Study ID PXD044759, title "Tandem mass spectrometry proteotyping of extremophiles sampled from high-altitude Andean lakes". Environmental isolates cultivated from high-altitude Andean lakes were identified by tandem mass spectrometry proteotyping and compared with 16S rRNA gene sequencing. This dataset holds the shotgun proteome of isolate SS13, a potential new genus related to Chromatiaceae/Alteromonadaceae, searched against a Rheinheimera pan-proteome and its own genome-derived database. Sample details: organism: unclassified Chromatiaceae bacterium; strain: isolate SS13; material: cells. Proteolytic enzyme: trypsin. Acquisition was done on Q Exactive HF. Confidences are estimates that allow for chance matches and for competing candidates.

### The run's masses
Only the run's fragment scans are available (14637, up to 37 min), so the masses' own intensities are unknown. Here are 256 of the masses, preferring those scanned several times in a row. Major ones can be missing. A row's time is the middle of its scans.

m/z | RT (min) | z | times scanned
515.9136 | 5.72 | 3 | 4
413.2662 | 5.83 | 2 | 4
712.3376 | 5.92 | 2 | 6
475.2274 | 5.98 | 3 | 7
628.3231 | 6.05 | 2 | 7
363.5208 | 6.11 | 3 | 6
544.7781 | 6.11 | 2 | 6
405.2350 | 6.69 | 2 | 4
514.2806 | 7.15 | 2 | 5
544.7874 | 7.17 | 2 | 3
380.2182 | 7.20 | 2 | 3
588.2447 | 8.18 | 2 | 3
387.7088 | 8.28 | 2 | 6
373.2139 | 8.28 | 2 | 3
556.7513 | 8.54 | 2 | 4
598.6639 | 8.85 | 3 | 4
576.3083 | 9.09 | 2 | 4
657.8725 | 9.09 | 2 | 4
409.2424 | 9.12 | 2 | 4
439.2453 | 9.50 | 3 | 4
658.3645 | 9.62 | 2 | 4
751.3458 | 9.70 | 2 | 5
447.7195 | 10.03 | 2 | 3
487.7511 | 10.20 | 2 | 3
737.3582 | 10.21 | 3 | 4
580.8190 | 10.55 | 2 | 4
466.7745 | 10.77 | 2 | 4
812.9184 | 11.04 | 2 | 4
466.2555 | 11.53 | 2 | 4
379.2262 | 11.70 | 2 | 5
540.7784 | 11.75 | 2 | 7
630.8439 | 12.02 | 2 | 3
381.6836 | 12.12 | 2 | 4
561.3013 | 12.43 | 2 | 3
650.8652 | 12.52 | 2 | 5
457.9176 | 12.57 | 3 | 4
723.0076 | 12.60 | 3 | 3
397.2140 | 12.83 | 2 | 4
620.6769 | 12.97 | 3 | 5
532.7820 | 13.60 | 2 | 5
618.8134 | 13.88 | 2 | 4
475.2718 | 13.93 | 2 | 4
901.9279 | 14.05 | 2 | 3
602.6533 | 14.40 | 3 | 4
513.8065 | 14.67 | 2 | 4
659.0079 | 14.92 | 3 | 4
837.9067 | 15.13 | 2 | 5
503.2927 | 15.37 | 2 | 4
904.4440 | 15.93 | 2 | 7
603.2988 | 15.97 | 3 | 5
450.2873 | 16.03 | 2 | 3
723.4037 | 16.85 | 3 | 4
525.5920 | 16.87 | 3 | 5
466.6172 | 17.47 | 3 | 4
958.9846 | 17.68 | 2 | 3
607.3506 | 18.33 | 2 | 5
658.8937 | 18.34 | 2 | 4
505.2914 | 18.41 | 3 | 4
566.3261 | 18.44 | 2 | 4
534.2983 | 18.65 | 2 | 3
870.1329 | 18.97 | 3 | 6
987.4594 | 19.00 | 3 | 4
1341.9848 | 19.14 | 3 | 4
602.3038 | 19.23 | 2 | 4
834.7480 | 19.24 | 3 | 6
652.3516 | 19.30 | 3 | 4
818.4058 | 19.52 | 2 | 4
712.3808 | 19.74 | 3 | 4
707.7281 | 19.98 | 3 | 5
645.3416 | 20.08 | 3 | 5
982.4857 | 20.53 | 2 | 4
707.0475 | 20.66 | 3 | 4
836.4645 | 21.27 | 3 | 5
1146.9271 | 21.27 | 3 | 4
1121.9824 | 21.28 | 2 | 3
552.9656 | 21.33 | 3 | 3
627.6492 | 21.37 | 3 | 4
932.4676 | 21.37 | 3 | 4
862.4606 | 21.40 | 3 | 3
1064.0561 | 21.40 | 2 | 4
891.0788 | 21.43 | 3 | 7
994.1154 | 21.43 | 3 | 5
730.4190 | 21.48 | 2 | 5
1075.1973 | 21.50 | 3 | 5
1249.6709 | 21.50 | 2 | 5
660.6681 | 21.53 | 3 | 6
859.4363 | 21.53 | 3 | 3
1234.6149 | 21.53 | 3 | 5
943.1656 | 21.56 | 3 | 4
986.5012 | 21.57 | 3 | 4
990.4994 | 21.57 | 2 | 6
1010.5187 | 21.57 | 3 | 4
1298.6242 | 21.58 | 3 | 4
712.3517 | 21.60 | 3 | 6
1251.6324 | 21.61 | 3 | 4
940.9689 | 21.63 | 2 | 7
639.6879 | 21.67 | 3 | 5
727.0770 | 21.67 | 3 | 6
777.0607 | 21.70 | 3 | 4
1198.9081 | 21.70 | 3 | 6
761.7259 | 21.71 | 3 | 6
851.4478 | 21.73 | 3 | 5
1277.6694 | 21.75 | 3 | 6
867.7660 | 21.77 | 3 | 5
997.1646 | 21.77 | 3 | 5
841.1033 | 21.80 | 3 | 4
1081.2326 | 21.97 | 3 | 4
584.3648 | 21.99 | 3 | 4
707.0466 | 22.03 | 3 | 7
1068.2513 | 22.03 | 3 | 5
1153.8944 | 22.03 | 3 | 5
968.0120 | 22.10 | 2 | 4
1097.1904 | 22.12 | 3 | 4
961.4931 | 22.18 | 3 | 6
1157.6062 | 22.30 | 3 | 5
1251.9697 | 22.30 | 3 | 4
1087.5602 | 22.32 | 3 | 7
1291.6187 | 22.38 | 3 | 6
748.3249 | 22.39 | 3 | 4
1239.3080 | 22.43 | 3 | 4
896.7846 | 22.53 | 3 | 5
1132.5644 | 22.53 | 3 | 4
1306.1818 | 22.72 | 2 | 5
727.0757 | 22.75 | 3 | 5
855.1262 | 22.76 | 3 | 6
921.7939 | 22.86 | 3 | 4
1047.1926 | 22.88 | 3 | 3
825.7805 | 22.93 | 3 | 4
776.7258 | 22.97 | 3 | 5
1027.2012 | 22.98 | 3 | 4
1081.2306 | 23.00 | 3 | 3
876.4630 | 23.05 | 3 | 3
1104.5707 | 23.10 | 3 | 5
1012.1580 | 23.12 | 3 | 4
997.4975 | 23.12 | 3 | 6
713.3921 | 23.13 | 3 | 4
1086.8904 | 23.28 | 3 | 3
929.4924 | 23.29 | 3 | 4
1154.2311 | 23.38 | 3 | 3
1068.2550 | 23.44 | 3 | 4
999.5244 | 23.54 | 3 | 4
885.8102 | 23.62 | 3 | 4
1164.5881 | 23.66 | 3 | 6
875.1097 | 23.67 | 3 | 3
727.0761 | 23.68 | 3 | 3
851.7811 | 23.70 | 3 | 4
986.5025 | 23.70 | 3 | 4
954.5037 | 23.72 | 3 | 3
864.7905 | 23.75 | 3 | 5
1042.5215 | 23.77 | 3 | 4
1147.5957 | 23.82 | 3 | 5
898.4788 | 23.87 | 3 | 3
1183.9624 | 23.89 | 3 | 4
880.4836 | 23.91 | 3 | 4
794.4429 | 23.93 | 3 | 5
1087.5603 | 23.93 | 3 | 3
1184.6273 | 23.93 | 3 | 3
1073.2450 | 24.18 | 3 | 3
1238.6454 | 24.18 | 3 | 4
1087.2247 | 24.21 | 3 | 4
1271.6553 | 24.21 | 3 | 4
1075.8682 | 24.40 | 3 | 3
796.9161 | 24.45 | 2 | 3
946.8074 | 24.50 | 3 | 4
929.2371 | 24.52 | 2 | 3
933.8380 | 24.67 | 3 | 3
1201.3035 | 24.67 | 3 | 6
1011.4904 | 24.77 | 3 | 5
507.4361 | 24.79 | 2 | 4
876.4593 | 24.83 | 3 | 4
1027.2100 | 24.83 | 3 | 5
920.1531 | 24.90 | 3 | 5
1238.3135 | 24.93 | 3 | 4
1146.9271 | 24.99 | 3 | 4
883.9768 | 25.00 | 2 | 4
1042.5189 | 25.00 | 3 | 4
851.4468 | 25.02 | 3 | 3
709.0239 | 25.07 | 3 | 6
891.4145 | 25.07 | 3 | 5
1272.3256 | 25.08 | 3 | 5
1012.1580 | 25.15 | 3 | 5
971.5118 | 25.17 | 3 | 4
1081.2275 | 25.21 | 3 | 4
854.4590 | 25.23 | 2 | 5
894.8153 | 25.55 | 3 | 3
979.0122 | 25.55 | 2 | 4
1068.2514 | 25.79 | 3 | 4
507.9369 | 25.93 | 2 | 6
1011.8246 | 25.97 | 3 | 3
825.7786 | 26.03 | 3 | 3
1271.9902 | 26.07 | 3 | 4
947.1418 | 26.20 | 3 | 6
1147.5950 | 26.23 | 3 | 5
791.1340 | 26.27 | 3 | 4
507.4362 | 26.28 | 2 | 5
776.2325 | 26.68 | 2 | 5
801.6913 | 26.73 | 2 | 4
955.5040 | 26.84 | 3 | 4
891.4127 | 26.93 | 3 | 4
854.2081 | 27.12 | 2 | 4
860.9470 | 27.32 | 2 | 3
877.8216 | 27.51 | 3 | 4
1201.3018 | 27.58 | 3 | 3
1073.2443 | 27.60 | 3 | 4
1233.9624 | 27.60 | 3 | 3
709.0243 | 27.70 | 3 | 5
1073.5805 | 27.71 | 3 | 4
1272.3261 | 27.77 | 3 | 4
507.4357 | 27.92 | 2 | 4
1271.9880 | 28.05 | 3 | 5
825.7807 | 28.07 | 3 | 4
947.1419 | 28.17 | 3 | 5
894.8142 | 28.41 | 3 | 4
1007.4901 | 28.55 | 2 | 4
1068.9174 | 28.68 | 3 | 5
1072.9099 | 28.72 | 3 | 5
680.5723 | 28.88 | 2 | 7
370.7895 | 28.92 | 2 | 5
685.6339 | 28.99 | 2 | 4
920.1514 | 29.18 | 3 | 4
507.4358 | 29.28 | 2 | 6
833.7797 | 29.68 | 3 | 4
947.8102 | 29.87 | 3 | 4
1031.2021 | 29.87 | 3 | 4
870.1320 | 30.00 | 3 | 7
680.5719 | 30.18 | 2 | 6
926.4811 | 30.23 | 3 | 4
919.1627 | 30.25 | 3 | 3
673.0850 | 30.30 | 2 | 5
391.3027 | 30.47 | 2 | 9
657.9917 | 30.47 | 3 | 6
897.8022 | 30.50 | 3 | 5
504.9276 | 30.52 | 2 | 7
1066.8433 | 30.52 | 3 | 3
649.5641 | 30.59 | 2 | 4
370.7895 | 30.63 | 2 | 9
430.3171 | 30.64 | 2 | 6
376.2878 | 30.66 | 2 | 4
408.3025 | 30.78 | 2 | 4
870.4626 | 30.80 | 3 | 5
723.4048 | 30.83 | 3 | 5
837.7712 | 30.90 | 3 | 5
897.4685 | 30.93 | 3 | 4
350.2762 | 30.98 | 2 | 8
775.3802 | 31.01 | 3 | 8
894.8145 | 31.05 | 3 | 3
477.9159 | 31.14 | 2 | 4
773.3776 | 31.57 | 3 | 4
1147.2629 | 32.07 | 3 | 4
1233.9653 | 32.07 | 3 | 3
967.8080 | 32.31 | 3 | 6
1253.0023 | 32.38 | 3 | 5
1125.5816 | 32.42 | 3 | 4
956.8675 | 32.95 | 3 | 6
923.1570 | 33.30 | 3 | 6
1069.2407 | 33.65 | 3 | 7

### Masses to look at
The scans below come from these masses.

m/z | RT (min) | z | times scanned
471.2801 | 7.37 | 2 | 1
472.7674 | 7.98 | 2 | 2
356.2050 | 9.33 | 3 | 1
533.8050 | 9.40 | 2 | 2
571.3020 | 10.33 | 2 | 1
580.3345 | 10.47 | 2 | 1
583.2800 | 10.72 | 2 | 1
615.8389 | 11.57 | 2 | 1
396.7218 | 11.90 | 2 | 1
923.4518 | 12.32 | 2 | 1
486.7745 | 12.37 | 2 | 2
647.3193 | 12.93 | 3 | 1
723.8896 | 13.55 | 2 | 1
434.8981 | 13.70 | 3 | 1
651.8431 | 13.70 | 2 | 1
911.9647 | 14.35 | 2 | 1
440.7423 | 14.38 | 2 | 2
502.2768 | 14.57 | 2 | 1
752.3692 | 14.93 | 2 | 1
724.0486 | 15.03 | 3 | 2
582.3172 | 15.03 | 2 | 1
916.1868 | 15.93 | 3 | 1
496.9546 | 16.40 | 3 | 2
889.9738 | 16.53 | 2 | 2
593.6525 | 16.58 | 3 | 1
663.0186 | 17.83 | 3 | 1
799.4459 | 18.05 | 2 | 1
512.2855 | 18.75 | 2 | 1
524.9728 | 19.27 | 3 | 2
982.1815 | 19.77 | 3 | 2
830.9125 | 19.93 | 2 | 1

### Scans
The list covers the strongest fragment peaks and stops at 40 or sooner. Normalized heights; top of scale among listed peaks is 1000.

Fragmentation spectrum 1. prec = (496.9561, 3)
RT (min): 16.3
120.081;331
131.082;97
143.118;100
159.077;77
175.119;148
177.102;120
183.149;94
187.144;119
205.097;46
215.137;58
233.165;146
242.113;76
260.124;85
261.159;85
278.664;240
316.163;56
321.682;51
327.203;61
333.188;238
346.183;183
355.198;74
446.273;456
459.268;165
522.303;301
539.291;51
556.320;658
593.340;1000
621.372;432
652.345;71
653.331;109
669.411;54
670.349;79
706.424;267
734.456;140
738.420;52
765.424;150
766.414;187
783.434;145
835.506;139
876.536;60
Candidate: QKENIGLIFLTGR (prob. 99%)
Marked peaks:
* 120.081 = b2-H2O++
* 131.082 = internal TG-CO
* 159.077 = internal TG
* 175.119 = y1
* 233.165 = internal IF-CO
* 242.113 = b4-NH3++
* 261.159 = internal IF
* 316.163 = y3-NH3
* 333.188 = y3
* 446.273 = y4
* 522.303 = b9++
* 593.340 = y5
* 652.345 = b6-H2O
* 653.331 = b6-NH3
* 670.349 = b6
* 706.424 = y6
* 765.424 = b7-H2O
* 766.414 = b7-NH3
* 783.434 = b7
* 876.536 = y8

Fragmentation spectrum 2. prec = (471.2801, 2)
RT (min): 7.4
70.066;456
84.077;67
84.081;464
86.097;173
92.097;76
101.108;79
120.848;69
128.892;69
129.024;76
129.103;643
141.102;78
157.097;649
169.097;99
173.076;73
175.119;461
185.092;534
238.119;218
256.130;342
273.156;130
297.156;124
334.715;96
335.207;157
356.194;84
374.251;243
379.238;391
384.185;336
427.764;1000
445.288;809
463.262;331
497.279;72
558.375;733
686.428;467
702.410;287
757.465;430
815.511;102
Candidate: SPAQIAAKR (prob. 99%)
Marked peaks:
* 70.066 = immonium P
* 84.081 = immonium K-NH3
* 86.097 = immonium L/I
* 101.108 = immonium K
* 141.102 = internal PA-CO
* 157.097 = a2
* 169.097 = internal PA
* 175.119 = y1
* 185.092 = b2
* 238.119 = b3-H2O
* 256.130 = b3
* 297.156 = internal PAQ
* 335.207 = y6-NH3++
* 356.194 = a4
* 374.251 = y3
* 379.238 = y7++
* 384.185 = b4
* 427.764 = y8++
* 445.288 = y4
* 558.375 = y5
* 686.428 = y6
* 757.465 = y7

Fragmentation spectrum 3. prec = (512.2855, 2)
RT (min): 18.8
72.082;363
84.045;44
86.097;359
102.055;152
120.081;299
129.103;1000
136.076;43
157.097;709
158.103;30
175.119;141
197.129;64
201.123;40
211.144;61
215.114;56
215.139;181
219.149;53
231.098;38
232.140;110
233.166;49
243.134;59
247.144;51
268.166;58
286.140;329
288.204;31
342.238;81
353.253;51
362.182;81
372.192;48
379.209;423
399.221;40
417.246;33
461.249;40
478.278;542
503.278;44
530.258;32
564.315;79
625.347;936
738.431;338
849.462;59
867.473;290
Candidate: GVELFVFGR (prob. 99%)
Marked peaks:
* 72.082 = immonium V
* 84.045 = immonium E-H2O
* 86.097 = immonium L/I
* 102.055 = immonium E
* 120.081 = immonium F
* 129.103 = a2
* 157.097 = b2
* 158.103 = b2 isotope
* 175.119 = y1
* 215.114 = y2-NH3
* 215.139 = internal EL-CO
* 219.149 = internal FV-CO
* 232.140 = y2
* 243.134 = internal EL
* 247.144 = internal FV
* 286.140 = b3
* 362.182 = y3-NH3
* 379.209 = y3
* 399.221 = b4
* 461.249 = y4-NH3
* 478.278 = y4
* 503.278 = p-H2O++
* 625.347 = y5
* 738.431 = y6
* 867.473 = y7

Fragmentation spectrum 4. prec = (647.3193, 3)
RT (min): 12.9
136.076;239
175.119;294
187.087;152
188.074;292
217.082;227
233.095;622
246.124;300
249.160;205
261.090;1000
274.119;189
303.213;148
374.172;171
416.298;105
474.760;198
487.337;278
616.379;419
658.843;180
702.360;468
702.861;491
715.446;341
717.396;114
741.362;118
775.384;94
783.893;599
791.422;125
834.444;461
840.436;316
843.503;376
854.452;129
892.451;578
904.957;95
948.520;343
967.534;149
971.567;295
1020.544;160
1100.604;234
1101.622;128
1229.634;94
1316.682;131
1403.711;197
Candidate: MEIYSSEEQQVEAIKR (prob. 99%)
Marked peaks:
* 136.076 = immonium Y
* 175.119 = y1
* 217.082 = internal SE
* 233.095 = a2
* 261.090 = b2
* 303.213 = y2
* 374.172 = b3
* 416.298 = y3
* 487.337 = y4
* 616.379 = y5
* 658.843 = y11++
* 702.360 = y12++
* 702.861 = y12++ isotope
* 715.446 = y6
* 775.384 = y13-NH3++
* 783.893 = y13++
* 840.436 = y14++
* 843.503 = y7
* 904.957 = y15++
* 971.567 = y8
* 1100.604 = y9
* 1229.634 = y10
* 1316.682 = y11
* 1403.711 = y12

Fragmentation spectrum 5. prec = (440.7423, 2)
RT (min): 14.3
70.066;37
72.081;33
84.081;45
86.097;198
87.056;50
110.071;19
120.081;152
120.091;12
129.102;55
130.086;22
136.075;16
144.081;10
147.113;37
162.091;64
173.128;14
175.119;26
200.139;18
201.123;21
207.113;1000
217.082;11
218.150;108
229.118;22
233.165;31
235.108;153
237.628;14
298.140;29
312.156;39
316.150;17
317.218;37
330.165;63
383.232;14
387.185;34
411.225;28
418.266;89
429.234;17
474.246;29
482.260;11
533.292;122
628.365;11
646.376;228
Candidate: SFLDTVAK (prob. 95%)
Marked peaks:
* 72.081 = immonium V
* 84.081 = immonium K-NH3
* 86.097 = immonium L/I
* 120.081 = immonium F
* 129.102 = y1-H2O
* 130.086 = y1-NH3
* 147.113 = y1
* 200.139 = y2-H2O
* 201.123 = y2-NH3
* 207.113 = a2
* 217.082 = internal DT
* 218.150 = y2
* 229.118 = internal LD
* 235.108 = b2
* 298.140 = internal DTV-H2O
* 312.156 = internal LDT-H2O
* 316.150 = internal DTV
* 317.218 = y3
* 330.165 = internal LDT
* 387.185 = internal DTVA
* 418.266 = y4
* 429.234 = internal LDTV
* 533.292 = y5
* 628.365 = y6-H2O
* 646.376 = y6

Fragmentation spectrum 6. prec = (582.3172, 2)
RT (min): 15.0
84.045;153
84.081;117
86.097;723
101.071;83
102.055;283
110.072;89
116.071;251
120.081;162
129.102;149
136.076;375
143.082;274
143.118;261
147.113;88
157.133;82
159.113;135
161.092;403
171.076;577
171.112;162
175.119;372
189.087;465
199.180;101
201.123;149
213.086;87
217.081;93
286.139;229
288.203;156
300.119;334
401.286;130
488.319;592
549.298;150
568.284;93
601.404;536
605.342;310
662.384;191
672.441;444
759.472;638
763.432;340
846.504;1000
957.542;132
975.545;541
Candidate: STESSALSILR (prob. 99%)
Marked peaks:
* 84.045 = immonium E-H2O
* 86.097 = immonium L/I
* 102.055 = immonium E
* 161.092 = a2
* 171.076 = b2-H2O
* 175.119 = y1
* 189.087 = b2
* 201.123 = internal LS
* 217.081 = internal ES
* 288.203 = y2
* 300.119 = b3-H2O
* 401.286 = y3
* 488.319 = y4
* 601.404 = y5
* 672.441 = y6
* 759.472 = y7
* 846.504 = y8
* 957.542 = y9-H2O
* 975.545 = y9
Probably mixed in: GLDITITTTAR [z=2] - b2 171.112, b3 286.139, y5 549.298, y6 662.384, y7 763.432

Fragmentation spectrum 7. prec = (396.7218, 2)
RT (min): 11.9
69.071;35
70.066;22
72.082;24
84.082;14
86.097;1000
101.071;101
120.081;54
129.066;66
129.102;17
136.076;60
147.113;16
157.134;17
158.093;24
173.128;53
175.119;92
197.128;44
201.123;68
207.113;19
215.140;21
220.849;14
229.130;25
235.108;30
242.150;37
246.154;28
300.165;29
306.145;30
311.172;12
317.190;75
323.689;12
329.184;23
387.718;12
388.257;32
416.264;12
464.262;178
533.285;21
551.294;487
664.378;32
Candidate: GAISFAAR (prob. 99%)
Marked peaks:
* 86.097 = immonium L/I
* 101.071 = a2
* 120.081 = immonium F
* 129.066 = b2
* 158.093 = y1-NH3
* 173.128 = internal IS-CO
* 175.119 = y1
* 201.123 = internal IS
* 207.113 = internal SF-CO
* 229.130 = y2-NH3
* 235.108 = internal SF
* 242.150 = b3
* 246.154 = y2
* 300.165 = y3-NH3
* 306.145 = internal SFA
* 311.172 = b4-H2O
* 317.190 = y3
* 323.689 = y6-H2O++
* 329.184 = b4
* 387.718 = p-H2O++
* 464.262 = y4
* 533.285 = y5-H2O
* 551.294 = y5
* 664.378 = y6

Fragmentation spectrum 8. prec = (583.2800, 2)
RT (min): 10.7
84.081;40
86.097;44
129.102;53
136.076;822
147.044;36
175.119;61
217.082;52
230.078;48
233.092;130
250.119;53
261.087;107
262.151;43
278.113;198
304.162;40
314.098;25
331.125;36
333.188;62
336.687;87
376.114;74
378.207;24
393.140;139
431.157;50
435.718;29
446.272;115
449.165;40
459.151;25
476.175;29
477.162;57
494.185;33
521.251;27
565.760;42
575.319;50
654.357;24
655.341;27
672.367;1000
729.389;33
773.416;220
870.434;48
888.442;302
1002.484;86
Candidate: YNDTPELASR (prob. 99%)
Marked peaks:
* 86.097 = immonium L/I
* 136.076 = immonium Y
* 175.119 = y1
* 217.082 = internal DT
* 230.078 = internal ND
* 250.119 = a2
* 261.087 = b2-NH3
* 262.151 = y2
* 278.113 = b2
* 331.125 = internal NDT
* 333.188 = y3
* 336.687 = y6++
* 376.114 = b3-NH3
* 378.207 = y7-H2O++
* 393.140 = b3
* 435.718 = y8-H2O++
* 446.272 = y4
* 476.175 = b4-H2O
* 477.162 = b4-NH3
* 494.185 = b4
* 575.319 = y5
* 654.357 = y6-H2O
* 655.341 = y6-NH3
* 672.367 = y6
* 773.416 = y7
* 870.434 = y8-H2O
* 888.442 = y8
* 1002.484 = y9

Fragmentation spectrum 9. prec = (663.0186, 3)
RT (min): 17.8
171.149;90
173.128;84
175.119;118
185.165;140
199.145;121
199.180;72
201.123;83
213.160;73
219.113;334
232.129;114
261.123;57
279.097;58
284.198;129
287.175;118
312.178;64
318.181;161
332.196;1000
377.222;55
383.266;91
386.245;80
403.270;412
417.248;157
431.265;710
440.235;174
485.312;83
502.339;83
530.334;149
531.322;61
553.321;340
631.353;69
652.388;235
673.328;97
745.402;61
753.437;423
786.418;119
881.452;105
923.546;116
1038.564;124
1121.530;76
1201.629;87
Candidate: YPVNQALYDGLTVLQHR (prob. 99%)
Marked peaks:
* 173.128 = internal TV-CO
* 175.119 = y1
* 185.165 = internal VL-CO
* 201.123 = internal TV
* 213.160 = internal VL
* 261.123 = b2
* 279.097 = internal YD
* 312.178 = y2
* 318.181 = y5-NH3++
* 332.196 = a3
* 377.222 = y6++
* 440.235 = y3
* 553.321 = y4
* 652.388 = y5
* 673.328 = b6
* 753.437 = y6
* 786.418 = b7
* 923.546 = y8
* 1038.564 = y9
* 1121.530 = b10
* 1201.629 = y10

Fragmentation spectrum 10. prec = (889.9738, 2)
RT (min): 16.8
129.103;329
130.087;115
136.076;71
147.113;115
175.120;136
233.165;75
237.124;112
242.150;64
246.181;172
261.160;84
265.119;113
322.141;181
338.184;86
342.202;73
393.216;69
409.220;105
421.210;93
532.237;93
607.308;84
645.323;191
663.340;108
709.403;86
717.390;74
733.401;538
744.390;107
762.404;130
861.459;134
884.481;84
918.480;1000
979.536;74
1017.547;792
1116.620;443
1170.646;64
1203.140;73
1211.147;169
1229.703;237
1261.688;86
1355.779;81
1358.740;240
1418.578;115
Candidate: TYGVELVVGQPQVAYR (prob. 99%)
Marked peaks:
* 136.076 = immonium Y
* 175.120 = y1
* 237.124 = a2
* 265.119 = b2
* 322.141 = b3
* 338.184 = y2
* 342.202 = internal VEL
* 393.216 = a4
* 409.220 = y3
* 421.210 = b4
* 532.237 = b5-H2O
* 645.323 = b6-H2O
* 663.340 = b6
* 733.401 = y6
* 744.390 = b7-H2O
* 762.404 = b7
* 1017.547 = y9
* 1116.620 = y10
* 1229.703 = y11
* 1358.740 = y12

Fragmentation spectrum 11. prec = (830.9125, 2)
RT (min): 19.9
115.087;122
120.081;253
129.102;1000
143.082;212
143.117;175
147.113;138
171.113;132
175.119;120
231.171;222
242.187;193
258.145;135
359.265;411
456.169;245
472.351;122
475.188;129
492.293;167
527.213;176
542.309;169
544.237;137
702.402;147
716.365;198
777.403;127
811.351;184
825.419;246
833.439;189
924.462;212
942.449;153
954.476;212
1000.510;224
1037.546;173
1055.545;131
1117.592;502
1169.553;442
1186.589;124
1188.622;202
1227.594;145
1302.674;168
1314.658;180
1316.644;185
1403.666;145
Candidate: AATDNAGNLMDDLKLV (prob. 99%)
Marked peaks:
* 115.087 = a2
* 143.082 = b2
* 231.171 = y2
* 359.265 = y3
* 456.169 = b5-NH3
* 472.351 = y4
* 475.188 = internal LMDD
* 527.213 = b6-NH3
* 544.237 = b6
* 702.402 = y6
* 811.351 = b9-NH3
* 833.439 = y7
* 1117.592 = y10
* 1188.622 = y11
* 1302.674 = y12

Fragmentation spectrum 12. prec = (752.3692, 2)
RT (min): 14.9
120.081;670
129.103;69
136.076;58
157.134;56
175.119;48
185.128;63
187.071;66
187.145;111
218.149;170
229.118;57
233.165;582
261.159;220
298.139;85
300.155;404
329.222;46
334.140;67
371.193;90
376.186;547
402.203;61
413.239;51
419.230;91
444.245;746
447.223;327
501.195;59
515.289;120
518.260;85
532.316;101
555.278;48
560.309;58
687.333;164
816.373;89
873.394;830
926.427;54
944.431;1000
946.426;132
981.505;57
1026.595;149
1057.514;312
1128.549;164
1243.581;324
Candidate: FLDALAGENEPEAK (prob. 99%)
Marked peaks:
* 120.081 = immonium F
* 129.103 = y1-H2O
* 157.134 = internal AL-CO
* 185.128 = internal AL
* 187.071 = internal DA
* 218.149 = y2
* 229.118 = internal LD
* 233.165 = a2
* 261.159 = b2
* 298.139 = internal PEA
* 300.155 = internal LDA
* 371.193 = internal DALA
* 376.186 = b3
* 413.239 = internal LDAL
* 419.230 = a4
* 444.245 = y4
* 447.223 = b4
* 532.316 = a5
* 555.278 = y5-H2O
* 560.309 = b5
* 687.333 = y6
* 816.373 = y7
* 873.394 = y8
* 926.427 = y9-H2O
* 944.431 = y9
* 1057.514 = y10
* 1128.549 = y11
* 1243.581 = y12

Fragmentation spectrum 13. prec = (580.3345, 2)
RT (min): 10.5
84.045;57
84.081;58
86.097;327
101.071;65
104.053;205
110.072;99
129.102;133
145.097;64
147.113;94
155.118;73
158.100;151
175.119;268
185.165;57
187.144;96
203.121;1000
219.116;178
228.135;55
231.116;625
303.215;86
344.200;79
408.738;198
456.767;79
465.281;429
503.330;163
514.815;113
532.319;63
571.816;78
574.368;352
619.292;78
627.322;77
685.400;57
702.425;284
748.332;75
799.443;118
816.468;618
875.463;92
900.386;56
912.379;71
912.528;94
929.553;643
Candidate: MVLNQASLKR (prob. 99%)
Marked peaks:
* 84.045 = immonium Q-NH3
* 84.081 = immonium K-NH3
* 86.097 = immonium L/I
* 101.071 = immonium Q
* 104.053 = immonium M
* 175.119 = y1
* 203.121 = a2
* 228.135 = internal LN
* 231.116 = b2
* 303.215 = y2
* 344.200 = b3
* 408.738 = y7++
* 456.767 = y8-NH3++
* 465.281 = y8++
* 503.330 = y4
* 514.815 = y9++
* 571.816 = p-NH3++
* 574.368 = y5
* 685.400 = y6-NH3
* 702.425 = y6
* 799.443 = y7-NH3
* 816.468 = y7
* 912.528 = y8-NH3
* 929.553 = y8

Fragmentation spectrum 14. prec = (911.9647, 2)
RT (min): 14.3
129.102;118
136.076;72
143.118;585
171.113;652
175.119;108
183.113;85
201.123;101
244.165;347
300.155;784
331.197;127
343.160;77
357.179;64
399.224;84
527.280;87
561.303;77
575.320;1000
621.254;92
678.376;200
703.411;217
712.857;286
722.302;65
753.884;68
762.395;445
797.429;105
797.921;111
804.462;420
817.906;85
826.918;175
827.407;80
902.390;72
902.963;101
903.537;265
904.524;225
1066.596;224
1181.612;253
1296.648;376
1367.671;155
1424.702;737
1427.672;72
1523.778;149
Candidate: GLEVGADDYVTKPFSPK (prob. 99%)
Marked peaks:
* 129.102 = y1-H2O
* 136.076 = immonium Y
* 143.118 = a2
* 171.113 = b2
* 183.113 = internal VT-H2O
* 201.123 = internal VT
* 244.165 = y2
* 300.155 = b3
* 331.197 = y3
* 343.160 = internal VGAD
* 357.179 = internal EVGA
* 399.224 = b4
* 527.280 = b6
* 575.320 = y5
* 703.411 = y6
* 712.857 = y13++
* 753.884 = y14-NH3++
* 762.395 = y14++
* 804.462 = y7
* 817.906 = y15-H2O++
* 826.918 = y15++
* 902.390 = b9-H2O
* 902.963 = p-H2O++
* 903.537 = y8
* 1066.596 = y9
* 1181.612 = y10
* 1296.648 = y11
* 1367.671 = y12
* 1424.702 = y13
* 1523.778 = y14

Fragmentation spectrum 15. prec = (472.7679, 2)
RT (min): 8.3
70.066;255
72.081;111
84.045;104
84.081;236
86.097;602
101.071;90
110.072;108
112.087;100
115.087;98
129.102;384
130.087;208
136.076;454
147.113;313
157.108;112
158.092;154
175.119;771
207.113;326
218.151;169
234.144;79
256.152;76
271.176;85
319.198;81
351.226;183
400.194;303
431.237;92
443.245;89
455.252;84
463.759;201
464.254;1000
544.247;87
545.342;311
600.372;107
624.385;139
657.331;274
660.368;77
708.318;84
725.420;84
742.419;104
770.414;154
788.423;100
Candidate: RQDGSLIR (prob. 99%)
Marked peaks:
* 84.045 = immonium Q-NH3
* 86.097 = immonium L/I
* 101.071 = immonium Q
* 112.087 = immonium R-NH3
* 157.108 = y1-H2O
* 158.092 = y1-NH3
* 175.119 = y1
* 271.176 = y2-NH3
* 400.194 = b3
* 463.759 = p-H2O++
* 464.254 = p-NH3++
* 544.247 = b5
* 545.342 = y5
* 657.331 = b6
* 660.368 = y6
* 742.419 = a7
* 770.414 = b7
* 788.423 = y7

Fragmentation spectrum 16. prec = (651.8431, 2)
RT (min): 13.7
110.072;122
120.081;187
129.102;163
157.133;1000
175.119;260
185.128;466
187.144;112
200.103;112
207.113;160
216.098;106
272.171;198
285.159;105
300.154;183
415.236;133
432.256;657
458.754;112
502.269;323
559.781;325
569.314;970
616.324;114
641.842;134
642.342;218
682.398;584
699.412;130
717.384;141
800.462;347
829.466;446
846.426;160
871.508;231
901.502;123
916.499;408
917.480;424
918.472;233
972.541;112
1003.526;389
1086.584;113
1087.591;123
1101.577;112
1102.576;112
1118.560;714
Candidate: ALDSSFLHGVTR (prob. 99%)
Marked peaks:
* 110.072 = immonium H
* 120.081 = immonium F
* 157.133 = a2
* 175.119 = y1
* 185.128 = b2
* 300.154 = b3
* 415.236 = y7++
* 432.256 = y4
* 458.754 = y8++
* 502.269 = y9++
* 559.781 = y10++
* 569.314 = y5
* 616.324 = y11++
* 682.398 = y6
* 829.466 = y7
* 916.499 = y8
* 1003.526 = y9
* 1118.560 = y10

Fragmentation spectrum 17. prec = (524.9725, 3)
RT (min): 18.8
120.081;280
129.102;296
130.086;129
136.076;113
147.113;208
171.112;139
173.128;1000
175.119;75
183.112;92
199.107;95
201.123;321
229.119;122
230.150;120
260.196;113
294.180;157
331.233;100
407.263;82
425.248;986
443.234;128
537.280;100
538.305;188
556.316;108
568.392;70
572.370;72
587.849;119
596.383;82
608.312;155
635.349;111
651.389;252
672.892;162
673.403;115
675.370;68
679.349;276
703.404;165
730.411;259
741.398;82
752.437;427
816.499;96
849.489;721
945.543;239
Candidate: IDGITKEIMQIALK (prob. 99%)
Marked peaks:
* 129.102 = y1-H2O
* 130.086 = y1-NH3
* 147.113 = y1
* 201.123 = a2
* 229.119 = b2
* 260.196 = y2
* 331.233 = y3
* 572.370 = y5
* 587.849 = y10++
* 672.892 = y12++
* 730.411 = y13++
* 816.499 = y7
* 945.543 = y8

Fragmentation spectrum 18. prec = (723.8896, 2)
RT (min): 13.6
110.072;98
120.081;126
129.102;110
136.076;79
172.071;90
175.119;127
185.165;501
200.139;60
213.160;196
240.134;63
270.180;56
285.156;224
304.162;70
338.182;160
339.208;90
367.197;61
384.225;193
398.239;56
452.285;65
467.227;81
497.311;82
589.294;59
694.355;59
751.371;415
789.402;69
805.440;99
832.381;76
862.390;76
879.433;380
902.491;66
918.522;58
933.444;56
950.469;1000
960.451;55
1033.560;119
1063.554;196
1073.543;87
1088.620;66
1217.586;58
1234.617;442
Candidate: VIGNIAQGNIEYR (prob. 99%)
Marked peaks:
* 136.076 = immonium Y
* 172.071 = internal GN
* 175.119 = y1
* 185.165 = a2
* 213.160 = b2
* 270.180 = b3
* 285.156 = internal IGN
* 338.182 = y2
* 367.197 = b4-NH3
* 384.225 = b4
* 398.239 = internal IGNI
* 467.227 = y3
* 497.311 = b5
* 694.355 = y5
* 751.371 = y6
* 879.433 = y7
* 933.444 = y8-NH3
* 950.469 = y8
* 1063.554 = y9
* 1217.586 = y11-NH3
* 1234.617 = y11

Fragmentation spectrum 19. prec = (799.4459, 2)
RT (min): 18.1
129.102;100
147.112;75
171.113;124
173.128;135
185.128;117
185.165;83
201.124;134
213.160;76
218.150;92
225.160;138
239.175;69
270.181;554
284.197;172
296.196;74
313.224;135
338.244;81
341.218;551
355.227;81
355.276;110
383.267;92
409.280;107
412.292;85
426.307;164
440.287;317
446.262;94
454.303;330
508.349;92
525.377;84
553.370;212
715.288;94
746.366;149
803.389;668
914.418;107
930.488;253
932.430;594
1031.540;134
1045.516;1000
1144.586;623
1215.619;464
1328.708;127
Candidate: IGVLAVLEGGNEDIAK (prob. 99%)
Marked peaks:
* 129.102 = y1-H2O
* 147.112 = y1
* 171.113 = b2
* 185.128 = internal LA
* 185.165 = internal VL-CO
* 201.124 = y2-NH3
* 213.160 = internal VL
* 218.150 = y2
* 270.181 = b3
* 284.197 = internal VLA
* 313.224 = y3-H2O
* 341.218 = internal GVLA
* 383.267 = b4
* 426.307 = a5
* 446.262 = y4
* 454.303 = b5
* 525.377 = a6
* 553.370 = b6
* 746.366 = y7
* 803.389 = y8
* 914.418 = y9-H2O
* 932.430 = y9
* 1045.516 = y10
* 1144.586 = y11
* 1215.619 = y12
* 1328.708 = y13

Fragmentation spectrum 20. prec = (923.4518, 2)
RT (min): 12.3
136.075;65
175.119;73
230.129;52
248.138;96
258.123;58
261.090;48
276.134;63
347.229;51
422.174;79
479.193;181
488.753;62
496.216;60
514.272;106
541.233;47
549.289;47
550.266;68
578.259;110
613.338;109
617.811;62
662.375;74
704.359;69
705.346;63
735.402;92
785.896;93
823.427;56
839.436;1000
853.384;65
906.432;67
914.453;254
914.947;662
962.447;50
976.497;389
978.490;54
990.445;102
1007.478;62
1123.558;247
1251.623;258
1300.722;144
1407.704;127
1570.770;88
Candidate: QFYGVQFHPEVTHTR (prob. 99%)
Marked peaks:
* 136.075 = immonium Y
* 175.119 = y1
* 248.138 = a2
* 258.123 = b2-H2O
* 276.134 = b2
* 422.174 = b3-NH3
* 479.193 = b4-NH3
* 488.753 = y8++
* 496.216 = b4
* 514.272 = y4
* 578.259 = b5-NH3
* 613.338 = y5
* 617.811 = y10-NH3++
* 704.359 = y12++
* 705.346 = b6-H2O
* 785.896 = y13++
* 839.436 = y7
* 853.384 = b7-NH3
* 914.453 = p-H2O++
* 914.947 = p-NH3++
* 976.497 = y8
* 990.445 = b8-NH3
* 1007.478 = b8
* 1123.558 = y9
* 1251.623 = y10
* 1407.704 = y12
* 1570.770 = b13

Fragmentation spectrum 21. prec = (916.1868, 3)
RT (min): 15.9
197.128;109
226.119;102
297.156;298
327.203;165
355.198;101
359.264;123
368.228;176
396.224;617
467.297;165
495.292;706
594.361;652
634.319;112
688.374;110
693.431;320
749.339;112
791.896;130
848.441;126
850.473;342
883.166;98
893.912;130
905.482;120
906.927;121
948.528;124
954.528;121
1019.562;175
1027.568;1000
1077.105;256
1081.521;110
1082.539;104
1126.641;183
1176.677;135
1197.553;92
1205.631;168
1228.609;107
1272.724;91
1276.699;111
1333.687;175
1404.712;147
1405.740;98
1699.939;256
Candidate: VPAGAVVVPGSIPSKDGTHSLYAAIIVK (prob. 90%)
Marked peaks:
* 197.128 = b2
* 226.119 = internal PAG
* 297.156 = internal PAGA
* 327.203 = internal GAVV
* 355.198 = internal PGSI
* 359.264 = y3
* 368.228 = a5
* 396.224 = b5
* 467.297 = a6
* 495.292 = b6
* 594.361 = b7
* 693.431 = b8
* 850.473 = y16++
* 883.166 = y27+++
* 1027.568 = y20++
* 1077.105 = y21++
* 1126.641 = y22++
* 1272.724 = y12
* 1699.939 = y16

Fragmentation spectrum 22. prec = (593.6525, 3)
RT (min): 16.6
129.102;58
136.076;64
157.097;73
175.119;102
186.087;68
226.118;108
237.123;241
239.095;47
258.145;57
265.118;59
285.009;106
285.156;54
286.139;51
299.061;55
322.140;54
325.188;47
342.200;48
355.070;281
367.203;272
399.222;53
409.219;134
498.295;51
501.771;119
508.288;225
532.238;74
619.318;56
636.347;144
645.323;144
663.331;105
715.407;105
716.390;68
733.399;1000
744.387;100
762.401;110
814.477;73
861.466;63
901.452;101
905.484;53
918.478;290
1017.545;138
The same neutral mass as scan 10, at another charge and at about the same time. Shared peaks include that scan's b2, b3, b6, b7, y1, y3, y6 and y9.
Candidate: TYGVELVVGQPQVAYR (prob. 99%)
Marked peaks:
* 129.102 = internal GV-CO
* 136.076 = immonium Y
* 157.097 = internal GV
* 175.119 = y1
* 186.087 = internal GQ
* 226.118 = internal QP
* 237.123 = a2
* 265.118 = b2
* 285.156 = internal VGQ
* 286.139 = internal GVE
* 322.140 = b3
* 325.188 = internal PQV
* 342.200 = internal VEL
* 367.203 = y6++
* 399.222 = internal GVEL
* 409.219 = y3
* 508.288 = y4
* 532.238 = b5-H2O
* 619.318 = y5-NH3
* 636.347 = y5
* 645.323 = b6-H2O
* 663.331 = b6
* 733.399 = y6
* 744.387 = b7-H2O
* 762.401 = b7
* 861.466 = b8
* 901.452 = y8-NH3
* 1017.545 = y9

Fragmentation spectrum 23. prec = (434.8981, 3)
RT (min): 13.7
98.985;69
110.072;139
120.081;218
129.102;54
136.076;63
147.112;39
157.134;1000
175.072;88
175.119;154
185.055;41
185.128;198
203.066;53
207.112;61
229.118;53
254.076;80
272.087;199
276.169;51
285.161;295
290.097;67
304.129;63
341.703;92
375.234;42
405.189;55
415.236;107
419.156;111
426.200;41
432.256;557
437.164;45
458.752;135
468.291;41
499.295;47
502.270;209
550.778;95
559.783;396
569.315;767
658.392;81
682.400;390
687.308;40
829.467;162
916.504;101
Same neutral mass as scan 16, in a different charge state and at about the same time. Recurring here: scan 16's y5, y6, y7, y7++, y8, y8++, y9++ and y10++.
Candidate: ALDSSFLHGVTR (prob. 99%)
Marked peaks:
* 110.072 = immonium H
* 120.081 = immonium F
* 157.134 = a2
* 175.072 = internal SS
* 175.119 = y1
* 185.055 = internal DS-H2O
* 185.128 = b2
* 203.066 = internal DS
* 229.118 = internal LD
* 272.087 = internal DSS-H2O
* 276.169 = y2
* 285.161 = y5++
* 290.097 = internal DSS
* 341.703 = y6++
* 375.234 = y3
* 415.236 = y7++
* 432.256 = y4
* 437.164 = internal DSSF
* 458.752 = y8++
* 502.270 = y9++
* 550.778 = y10-H2O++
* 559.783 = y10++
* 569.315 = y5
* 682.400 = y6
* 829.467 = y7
* 916.504 = y8

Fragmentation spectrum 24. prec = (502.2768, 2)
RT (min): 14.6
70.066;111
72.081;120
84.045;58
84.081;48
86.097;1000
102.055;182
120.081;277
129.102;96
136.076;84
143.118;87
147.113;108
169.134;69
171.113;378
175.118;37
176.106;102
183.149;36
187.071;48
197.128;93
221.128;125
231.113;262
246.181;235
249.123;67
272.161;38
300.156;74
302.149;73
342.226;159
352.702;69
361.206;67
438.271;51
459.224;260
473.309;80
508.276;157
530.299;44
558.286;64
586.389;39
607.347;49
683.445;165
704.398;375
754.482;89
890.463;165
Candidate: IGEPVFDVK (prob. 50%) or LGEPVFDVK (prob. 50%)
The sequence fits with Ile and with Leu.
Marked peaks for the first candidate:
* 70.066 = immonium P
* 72.081 = immonium V
* 84.045 = immonium E-H2O
* 84.081 = immonium K-NH3
* 86.097 = immonium L/I
* 102.055 = immonium E
* 120.081 = immonium F
* 129.102 = y1-H2O
* 143.118 = a2
* 147.113 = y1
* 169.134 = internal PV-CO
* 171.113 = b2
* 187.071 = internal GE
* 197.128 = internal PV
* 246.181 = y2
* 272.161 = a3
* 300.156 = b3
* 352.702 = y6++
* 361.206 = y3
* 459.224 = internal PVFD
* 508.276 = y4
* 607.347 = y5
* 704.398 = y6
* 890.463 = y8

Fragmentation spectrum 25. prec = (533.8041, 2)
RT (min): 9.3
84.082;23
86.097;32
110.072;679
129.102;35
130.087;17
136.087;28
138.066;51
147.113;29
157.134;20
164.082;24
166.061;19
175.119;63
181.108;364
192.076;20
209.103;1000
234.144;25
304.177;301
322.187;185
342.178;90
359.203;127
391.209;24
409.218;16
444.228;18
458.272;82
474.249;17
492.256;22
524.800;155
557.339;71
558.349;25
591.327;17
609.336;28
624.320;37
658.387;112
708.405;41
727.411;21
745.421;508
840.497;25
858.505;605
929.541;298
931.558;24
Candidate: HAISTVVPSR (prob. 99%)
Marked peaks:
* 86.097 = immonium L/I
* 110.072 = immonium H
* 175.119 = y1
* 181.108 = a2
* 209.103 = b2
* 304.177 = b3-H2O
* 322.187 = b3
* 342.178 = y3-NH3
* 359.203 = y3
* 391.209 = b4-H2O
* 409.218 = b4
* 458.272 = y4
* 492.256 = b5-H2O
* 524.800 = p-H2O++
* 557.339 = y5
* 591.327 = b6-H2O
* 609.336 = b6
* 658.387 = y6
* 708.405 = b7
* 727.411 = y7-H2O
* 745.421 = y7
* 840.497 = y8-H2O
* 858.505 = y8
* 929.541 = y9

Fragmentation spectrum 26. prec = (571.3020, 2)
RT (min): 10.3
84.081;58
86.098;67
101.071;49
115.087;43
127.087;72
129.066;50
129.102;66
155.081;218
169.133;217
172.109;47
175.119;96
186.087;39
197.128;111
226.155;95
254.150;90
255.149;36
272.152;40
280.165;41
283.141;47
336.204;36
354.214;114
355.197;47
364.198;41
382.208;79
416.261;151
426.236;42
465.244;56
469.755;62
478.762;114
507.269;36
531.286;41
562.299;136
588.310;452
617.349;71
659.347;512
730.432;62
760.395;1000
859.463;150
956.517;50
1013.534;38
Candidate: GAGPVTAGDIQR (prob. 99%)
Marked peaks:
* 86.098 = immonium L/I
* 101.071 = a2
* 127.087 = internal GP-CO
* 129.066 = b2
* 155.081 = internal GP
* 169.133 = internal PV-CO
* 175.119 = y1
* 186.087 = b3
* 197.128 = internal PV
* 254.150 = internal GPV
* 283.141 = b4
* 354.214 = a5
* 355.197 = internal GPVT
* 364.198 = b5-H2O
* 382.208 = b5
* 416.261 = y3
* 426.236 = internal PVTAG
* 465.244 = b6-H2O
* 469.755 = y9-H2O++
* 478.762 = y9++
* 507.269 = y10++
* 531.286 = y4
* 562.299 = p-H2O++
* 588.310 = y5
* 659.347 = y6
* 760.395 = y7
* 859.463 = y8
* 956.517 = y9
* 1013.534 = y10

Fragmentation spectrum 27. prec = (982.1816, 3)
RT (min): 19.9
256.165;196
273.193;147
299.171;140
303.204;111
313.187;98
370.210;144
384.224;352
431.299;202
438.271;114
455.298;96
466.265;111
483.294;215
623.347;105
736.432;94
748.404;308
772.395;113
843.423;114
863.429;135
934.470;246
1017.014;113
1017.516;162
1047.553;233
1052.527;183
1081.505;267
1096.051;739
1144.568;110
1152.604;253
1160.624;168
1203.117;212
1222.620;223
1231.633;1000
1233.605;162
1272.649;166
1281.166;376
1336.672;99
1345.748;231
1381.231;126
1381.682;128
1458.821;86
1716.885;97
Candidate: AIAQVGTISANSDEEIGKIIADAMDKVGK (prob. 99%)
Marked peaks:
* 256.165 = b3
* 299.171 = internal AQV
* 303.204 = y3
* 313.187 = internal IAQ
* 384.224 = b4
* 431.299 = y4
* 455.298 = a5
* 466.265 = b5-NH3
* 483.294 = b5
* 623.347 = b7-H2O
* 736.432 = b8-H2O
* 748.404 = y7
* 863.429 = y8
* 934.470 = y9
* 1017.014 = y19++
* 1017.516 = y19++ isotope
* 1047.553 = y10
* 1052.527 = y20++
* 1096.051 = y21++
* 1152.604 = y22++
* 1160.624 = y11
* 1203.117 = y23++
* 1222.620 = y24-H2O++
* 1231.633 = y24++
* 1272.649 = y25-NH3++
* 1281.166 = y25++
* 1336.672 = y26-NH3++
* 1345.748 = y13
* 1458.821 = y14

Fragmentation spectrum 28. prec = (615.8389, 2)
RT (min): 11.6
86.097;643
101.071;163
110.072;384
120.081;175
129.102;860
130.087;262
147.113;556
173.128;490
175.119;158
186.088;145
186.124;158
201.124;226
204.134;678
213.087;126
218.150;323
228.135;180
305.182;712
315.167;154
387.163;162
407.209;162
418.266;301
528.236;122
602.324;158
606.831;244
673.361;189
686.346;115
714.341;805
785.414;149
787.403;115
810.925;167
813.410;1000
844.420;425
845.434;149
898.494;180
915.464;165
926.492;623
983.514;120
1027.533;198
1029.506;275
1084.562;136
Candidate: RDDEVVVLTGK (prob. 99%)
Marked peaks:
* 86.097 = immonium L/I
* 129.102 = y1-H2O
* 130.087 = y1-NH3
* 147.113 = y1
* 186.124 = y2-H2O
* 204.134 = y2
* 305.182 = y3
* 387.163 = b3
* 407.209 = b7++
* 418.266 = y4
* 606.831 = p-H2O++
* 686.346 = a6
* 714.341 = b6
* 785.414 = a7
* 813.410 = b7
* 898.494 = a8
* 926.492 = b8
* 1027.533 = b9
* 1084.562 = b10

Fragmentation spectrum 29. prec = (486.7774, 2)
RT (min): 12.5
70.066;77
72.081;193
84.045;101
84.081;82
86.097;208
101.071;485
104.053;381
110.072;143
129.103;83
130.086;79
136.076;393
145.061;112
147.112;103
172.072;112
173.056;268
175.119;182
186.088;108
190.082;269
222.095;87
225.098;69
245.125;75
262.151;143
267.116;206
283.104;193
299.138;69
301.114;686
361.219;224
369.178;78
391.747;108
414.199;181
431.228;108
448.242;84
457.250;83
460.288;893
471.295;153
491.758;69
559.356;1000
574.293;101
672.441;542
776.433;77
Candidate: DGQLVVVSR (prob. 99%)
Marked peaks:
* 72.081 = immonium V
* 84.045 = immonium Q-NH3
* 86.097 = immonium L/I
* 101.071 = immonium Q
* 145.061 = a2
* 173.056 = b2
* 175.119 = y1
* 186.088 = internal GQ
* 245.125 = y2-NH3
* 262.151 = y2
* 283.104 = b3-H2O
* 301.114 = b3
* 361.219 = y3
* 391.747 = y7-H2O++
* 414.199 = b4
* 460.288 = y4
* 559.356 = y5
* 672.441 = y6

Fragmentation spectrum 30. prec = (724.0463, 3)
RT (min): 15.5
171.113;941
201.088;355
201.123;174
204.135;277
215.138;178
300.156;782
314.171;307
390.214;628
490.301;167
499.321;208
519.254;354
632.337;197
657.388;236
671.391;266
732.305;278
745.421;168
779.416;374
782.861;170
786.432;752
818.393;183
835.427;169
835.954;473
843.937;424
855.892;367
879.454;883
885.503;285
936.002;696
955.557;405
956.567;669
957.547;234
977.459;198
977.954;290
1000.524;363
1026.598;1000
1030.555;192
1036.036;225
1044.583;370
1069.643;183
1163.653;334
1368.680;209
Candidate: VAELAEAEGHHPALLLEWGK (prob. 99%)
Marked peaks:
* 171.113 = b2
* 201.088 = internal AE
* 204.135 = y2
* 300.156 = b3
* 314.171 = internal AEL
* 390.214 = y3
* 519.254 = y4
* 632.337 = y5
* 745.421 = y6
* 779.416 = y14++
* 835.427 = y15-NH3++
* 843.937 = y15++
* 879.454 = y16++
* 936.002 = y17++
* 1000.524 = y18++
* 1026.598 = y9
* 1036.036 = y19++
* 1163.653 = y10

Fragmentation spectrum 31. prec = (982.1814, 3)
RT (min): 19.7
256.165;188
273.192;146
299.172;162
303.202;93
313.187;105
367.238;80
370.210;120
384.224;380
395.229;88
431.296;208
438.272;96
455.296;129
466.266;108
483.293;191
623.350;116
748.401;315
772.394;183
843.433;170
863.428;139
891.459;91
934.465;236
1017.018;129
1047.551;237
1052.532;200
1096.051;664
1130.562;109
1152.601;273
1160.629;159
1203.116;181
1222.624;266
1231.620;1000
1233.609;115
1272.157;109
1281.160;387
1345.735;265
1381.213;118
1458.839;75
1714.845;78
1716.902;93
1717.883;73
Same precursor as scan 27 and at about the same time. The peaks in common include that scan's y14, y19++, y20++, y21++, y22++, y23++, y24++ and y25++.
Candidate: AIAQVGTISANSDEEIGKIIADAMDKVGK (prob. 99%)
Marked peaks:
* 256.165 = b3
* 299.172 = internal AQV
* 303.202 = y3
* 313.187 = internal IAQ
* 384.224 = b4
* 431.296 = y4
* 455.296 = a5
* 466.266 = b5-NH3
* 483.293 = b5
* 623.350 = b7-H2O
* 748.401 = y7
* 863.428 = y8
* 934.465 = y9
* 1017.018 = y19++
* 1047.551 = y10
* 1052.532 = y20++
* 1096.051 = y21++
* 1152.601 = y22++
* 1160.629 = y11
* 1203.116 = y23++
* 1222.624 = y24-H2O++
* 1231.620 = y24++
* 1272.157 = y25-H2O++
* 1281.160 = y25++
* 1345.735 = y13
* 1458.839 = y14
* 1716.902 = y16

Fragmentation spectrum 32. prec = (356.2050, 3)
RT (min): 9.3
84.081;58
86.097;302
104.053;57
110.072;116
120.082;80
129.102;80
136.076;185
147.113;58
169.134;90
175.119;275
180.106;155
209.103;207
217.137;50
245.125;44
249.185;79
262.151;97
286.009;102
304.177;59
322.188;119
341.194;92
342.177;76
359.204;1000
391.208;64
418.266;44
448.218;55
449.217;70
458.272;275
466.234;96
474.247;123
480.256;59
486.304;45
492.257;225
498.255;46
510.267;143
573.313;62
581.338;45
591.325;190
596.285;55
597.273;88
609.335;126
Same neutral mass as scan 25, at another charge and at about the same time. Shared peaks include that scan's b2, b3, b6, y1, y3 and y4.
Candidate: HAISTVVPSR (prob. 99%)
Marked peaks:
* 86.097 = immonium L/I
* 110.072 = immonium H
* 175.119 = y1
* 180.106 = y3++
* 209.103 = b2
* 245.125 = y2-NH3
* 262.151 = y2
* 304.177 = b3-H2O
* 322.188 = b3
* 341.194 = y3-H2O
* 342.177 = y3-NH3
* 359.204 = y3
* 391.208 = b4-H2O
* 458.272 = y4
* 492.257 = b5-H2O
* 510.267 = b5
* 581.338 = a6
* 591.325 = b6-H2O
* 609.335 = b6

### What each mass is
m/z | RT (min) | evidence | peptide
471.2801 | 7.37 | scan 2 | SPAQIAAKR
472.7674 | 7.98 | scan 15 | RQDGSLIR
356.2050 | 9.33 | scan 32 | HAISTVVPSR
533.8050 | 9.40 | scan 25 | HAISTVVPSR
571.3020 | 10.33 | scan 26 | GAGPVTAGDIQR
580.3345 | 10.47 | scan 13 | MVLNQASLKR
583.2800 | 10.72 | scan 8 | YNDTPELASR
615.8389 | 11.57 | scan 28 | RDDEVVVLTGK
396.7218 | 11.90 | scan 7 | GAISFAAR
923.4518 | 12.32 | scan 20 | QFYGVQFHPEVTHTR
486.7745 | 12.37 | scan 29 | DGQLVVVSR
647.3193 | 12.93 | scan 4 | MEIYSSEEQQVEAIKR
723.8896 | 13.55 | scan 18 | VIGNIAQGNIEYR
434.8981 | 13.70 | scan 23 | ALDSSFLHGVTR
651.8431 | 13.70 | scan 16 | ALDSSFLHGVTR
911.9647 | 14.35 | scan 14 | GLEVGADDYVTKPFSPK
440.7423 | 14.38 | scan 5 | SFLDTVAK
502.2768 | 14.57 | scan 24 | IGEPVFDVK (I or L uncertain)
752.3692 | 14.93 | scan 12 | FLDALAGENEPEAK
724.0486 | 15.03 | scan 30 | VAELAEAEGHHPALLLEWGK
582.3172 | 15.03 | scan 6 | STESSALSILR
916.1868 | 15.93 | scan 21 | VPAGAVVVPGSIPSKDGTHSLYAAIIVK
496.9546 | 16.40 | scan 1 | QKENIGLIFLTGR
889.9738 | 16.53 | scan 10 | TYGVELVVGQPQVAYR
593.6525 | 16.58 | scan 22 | TYGVELVVGQPQVAYR
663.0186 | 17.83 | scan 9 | YPVNQALYDGLTVLQHR
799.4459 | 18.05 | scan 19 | IGVLAVLEGGNEDIAK
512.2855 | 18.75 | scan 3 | GVELFVFGR
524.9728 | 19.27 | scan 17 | IDGITKEIMQIALK
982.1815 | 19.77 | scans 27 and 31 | AIAQVGTISANSDEEIGKIIADAMDKVGK
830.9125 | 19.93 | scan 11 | AATDNAGNLMDDLKLV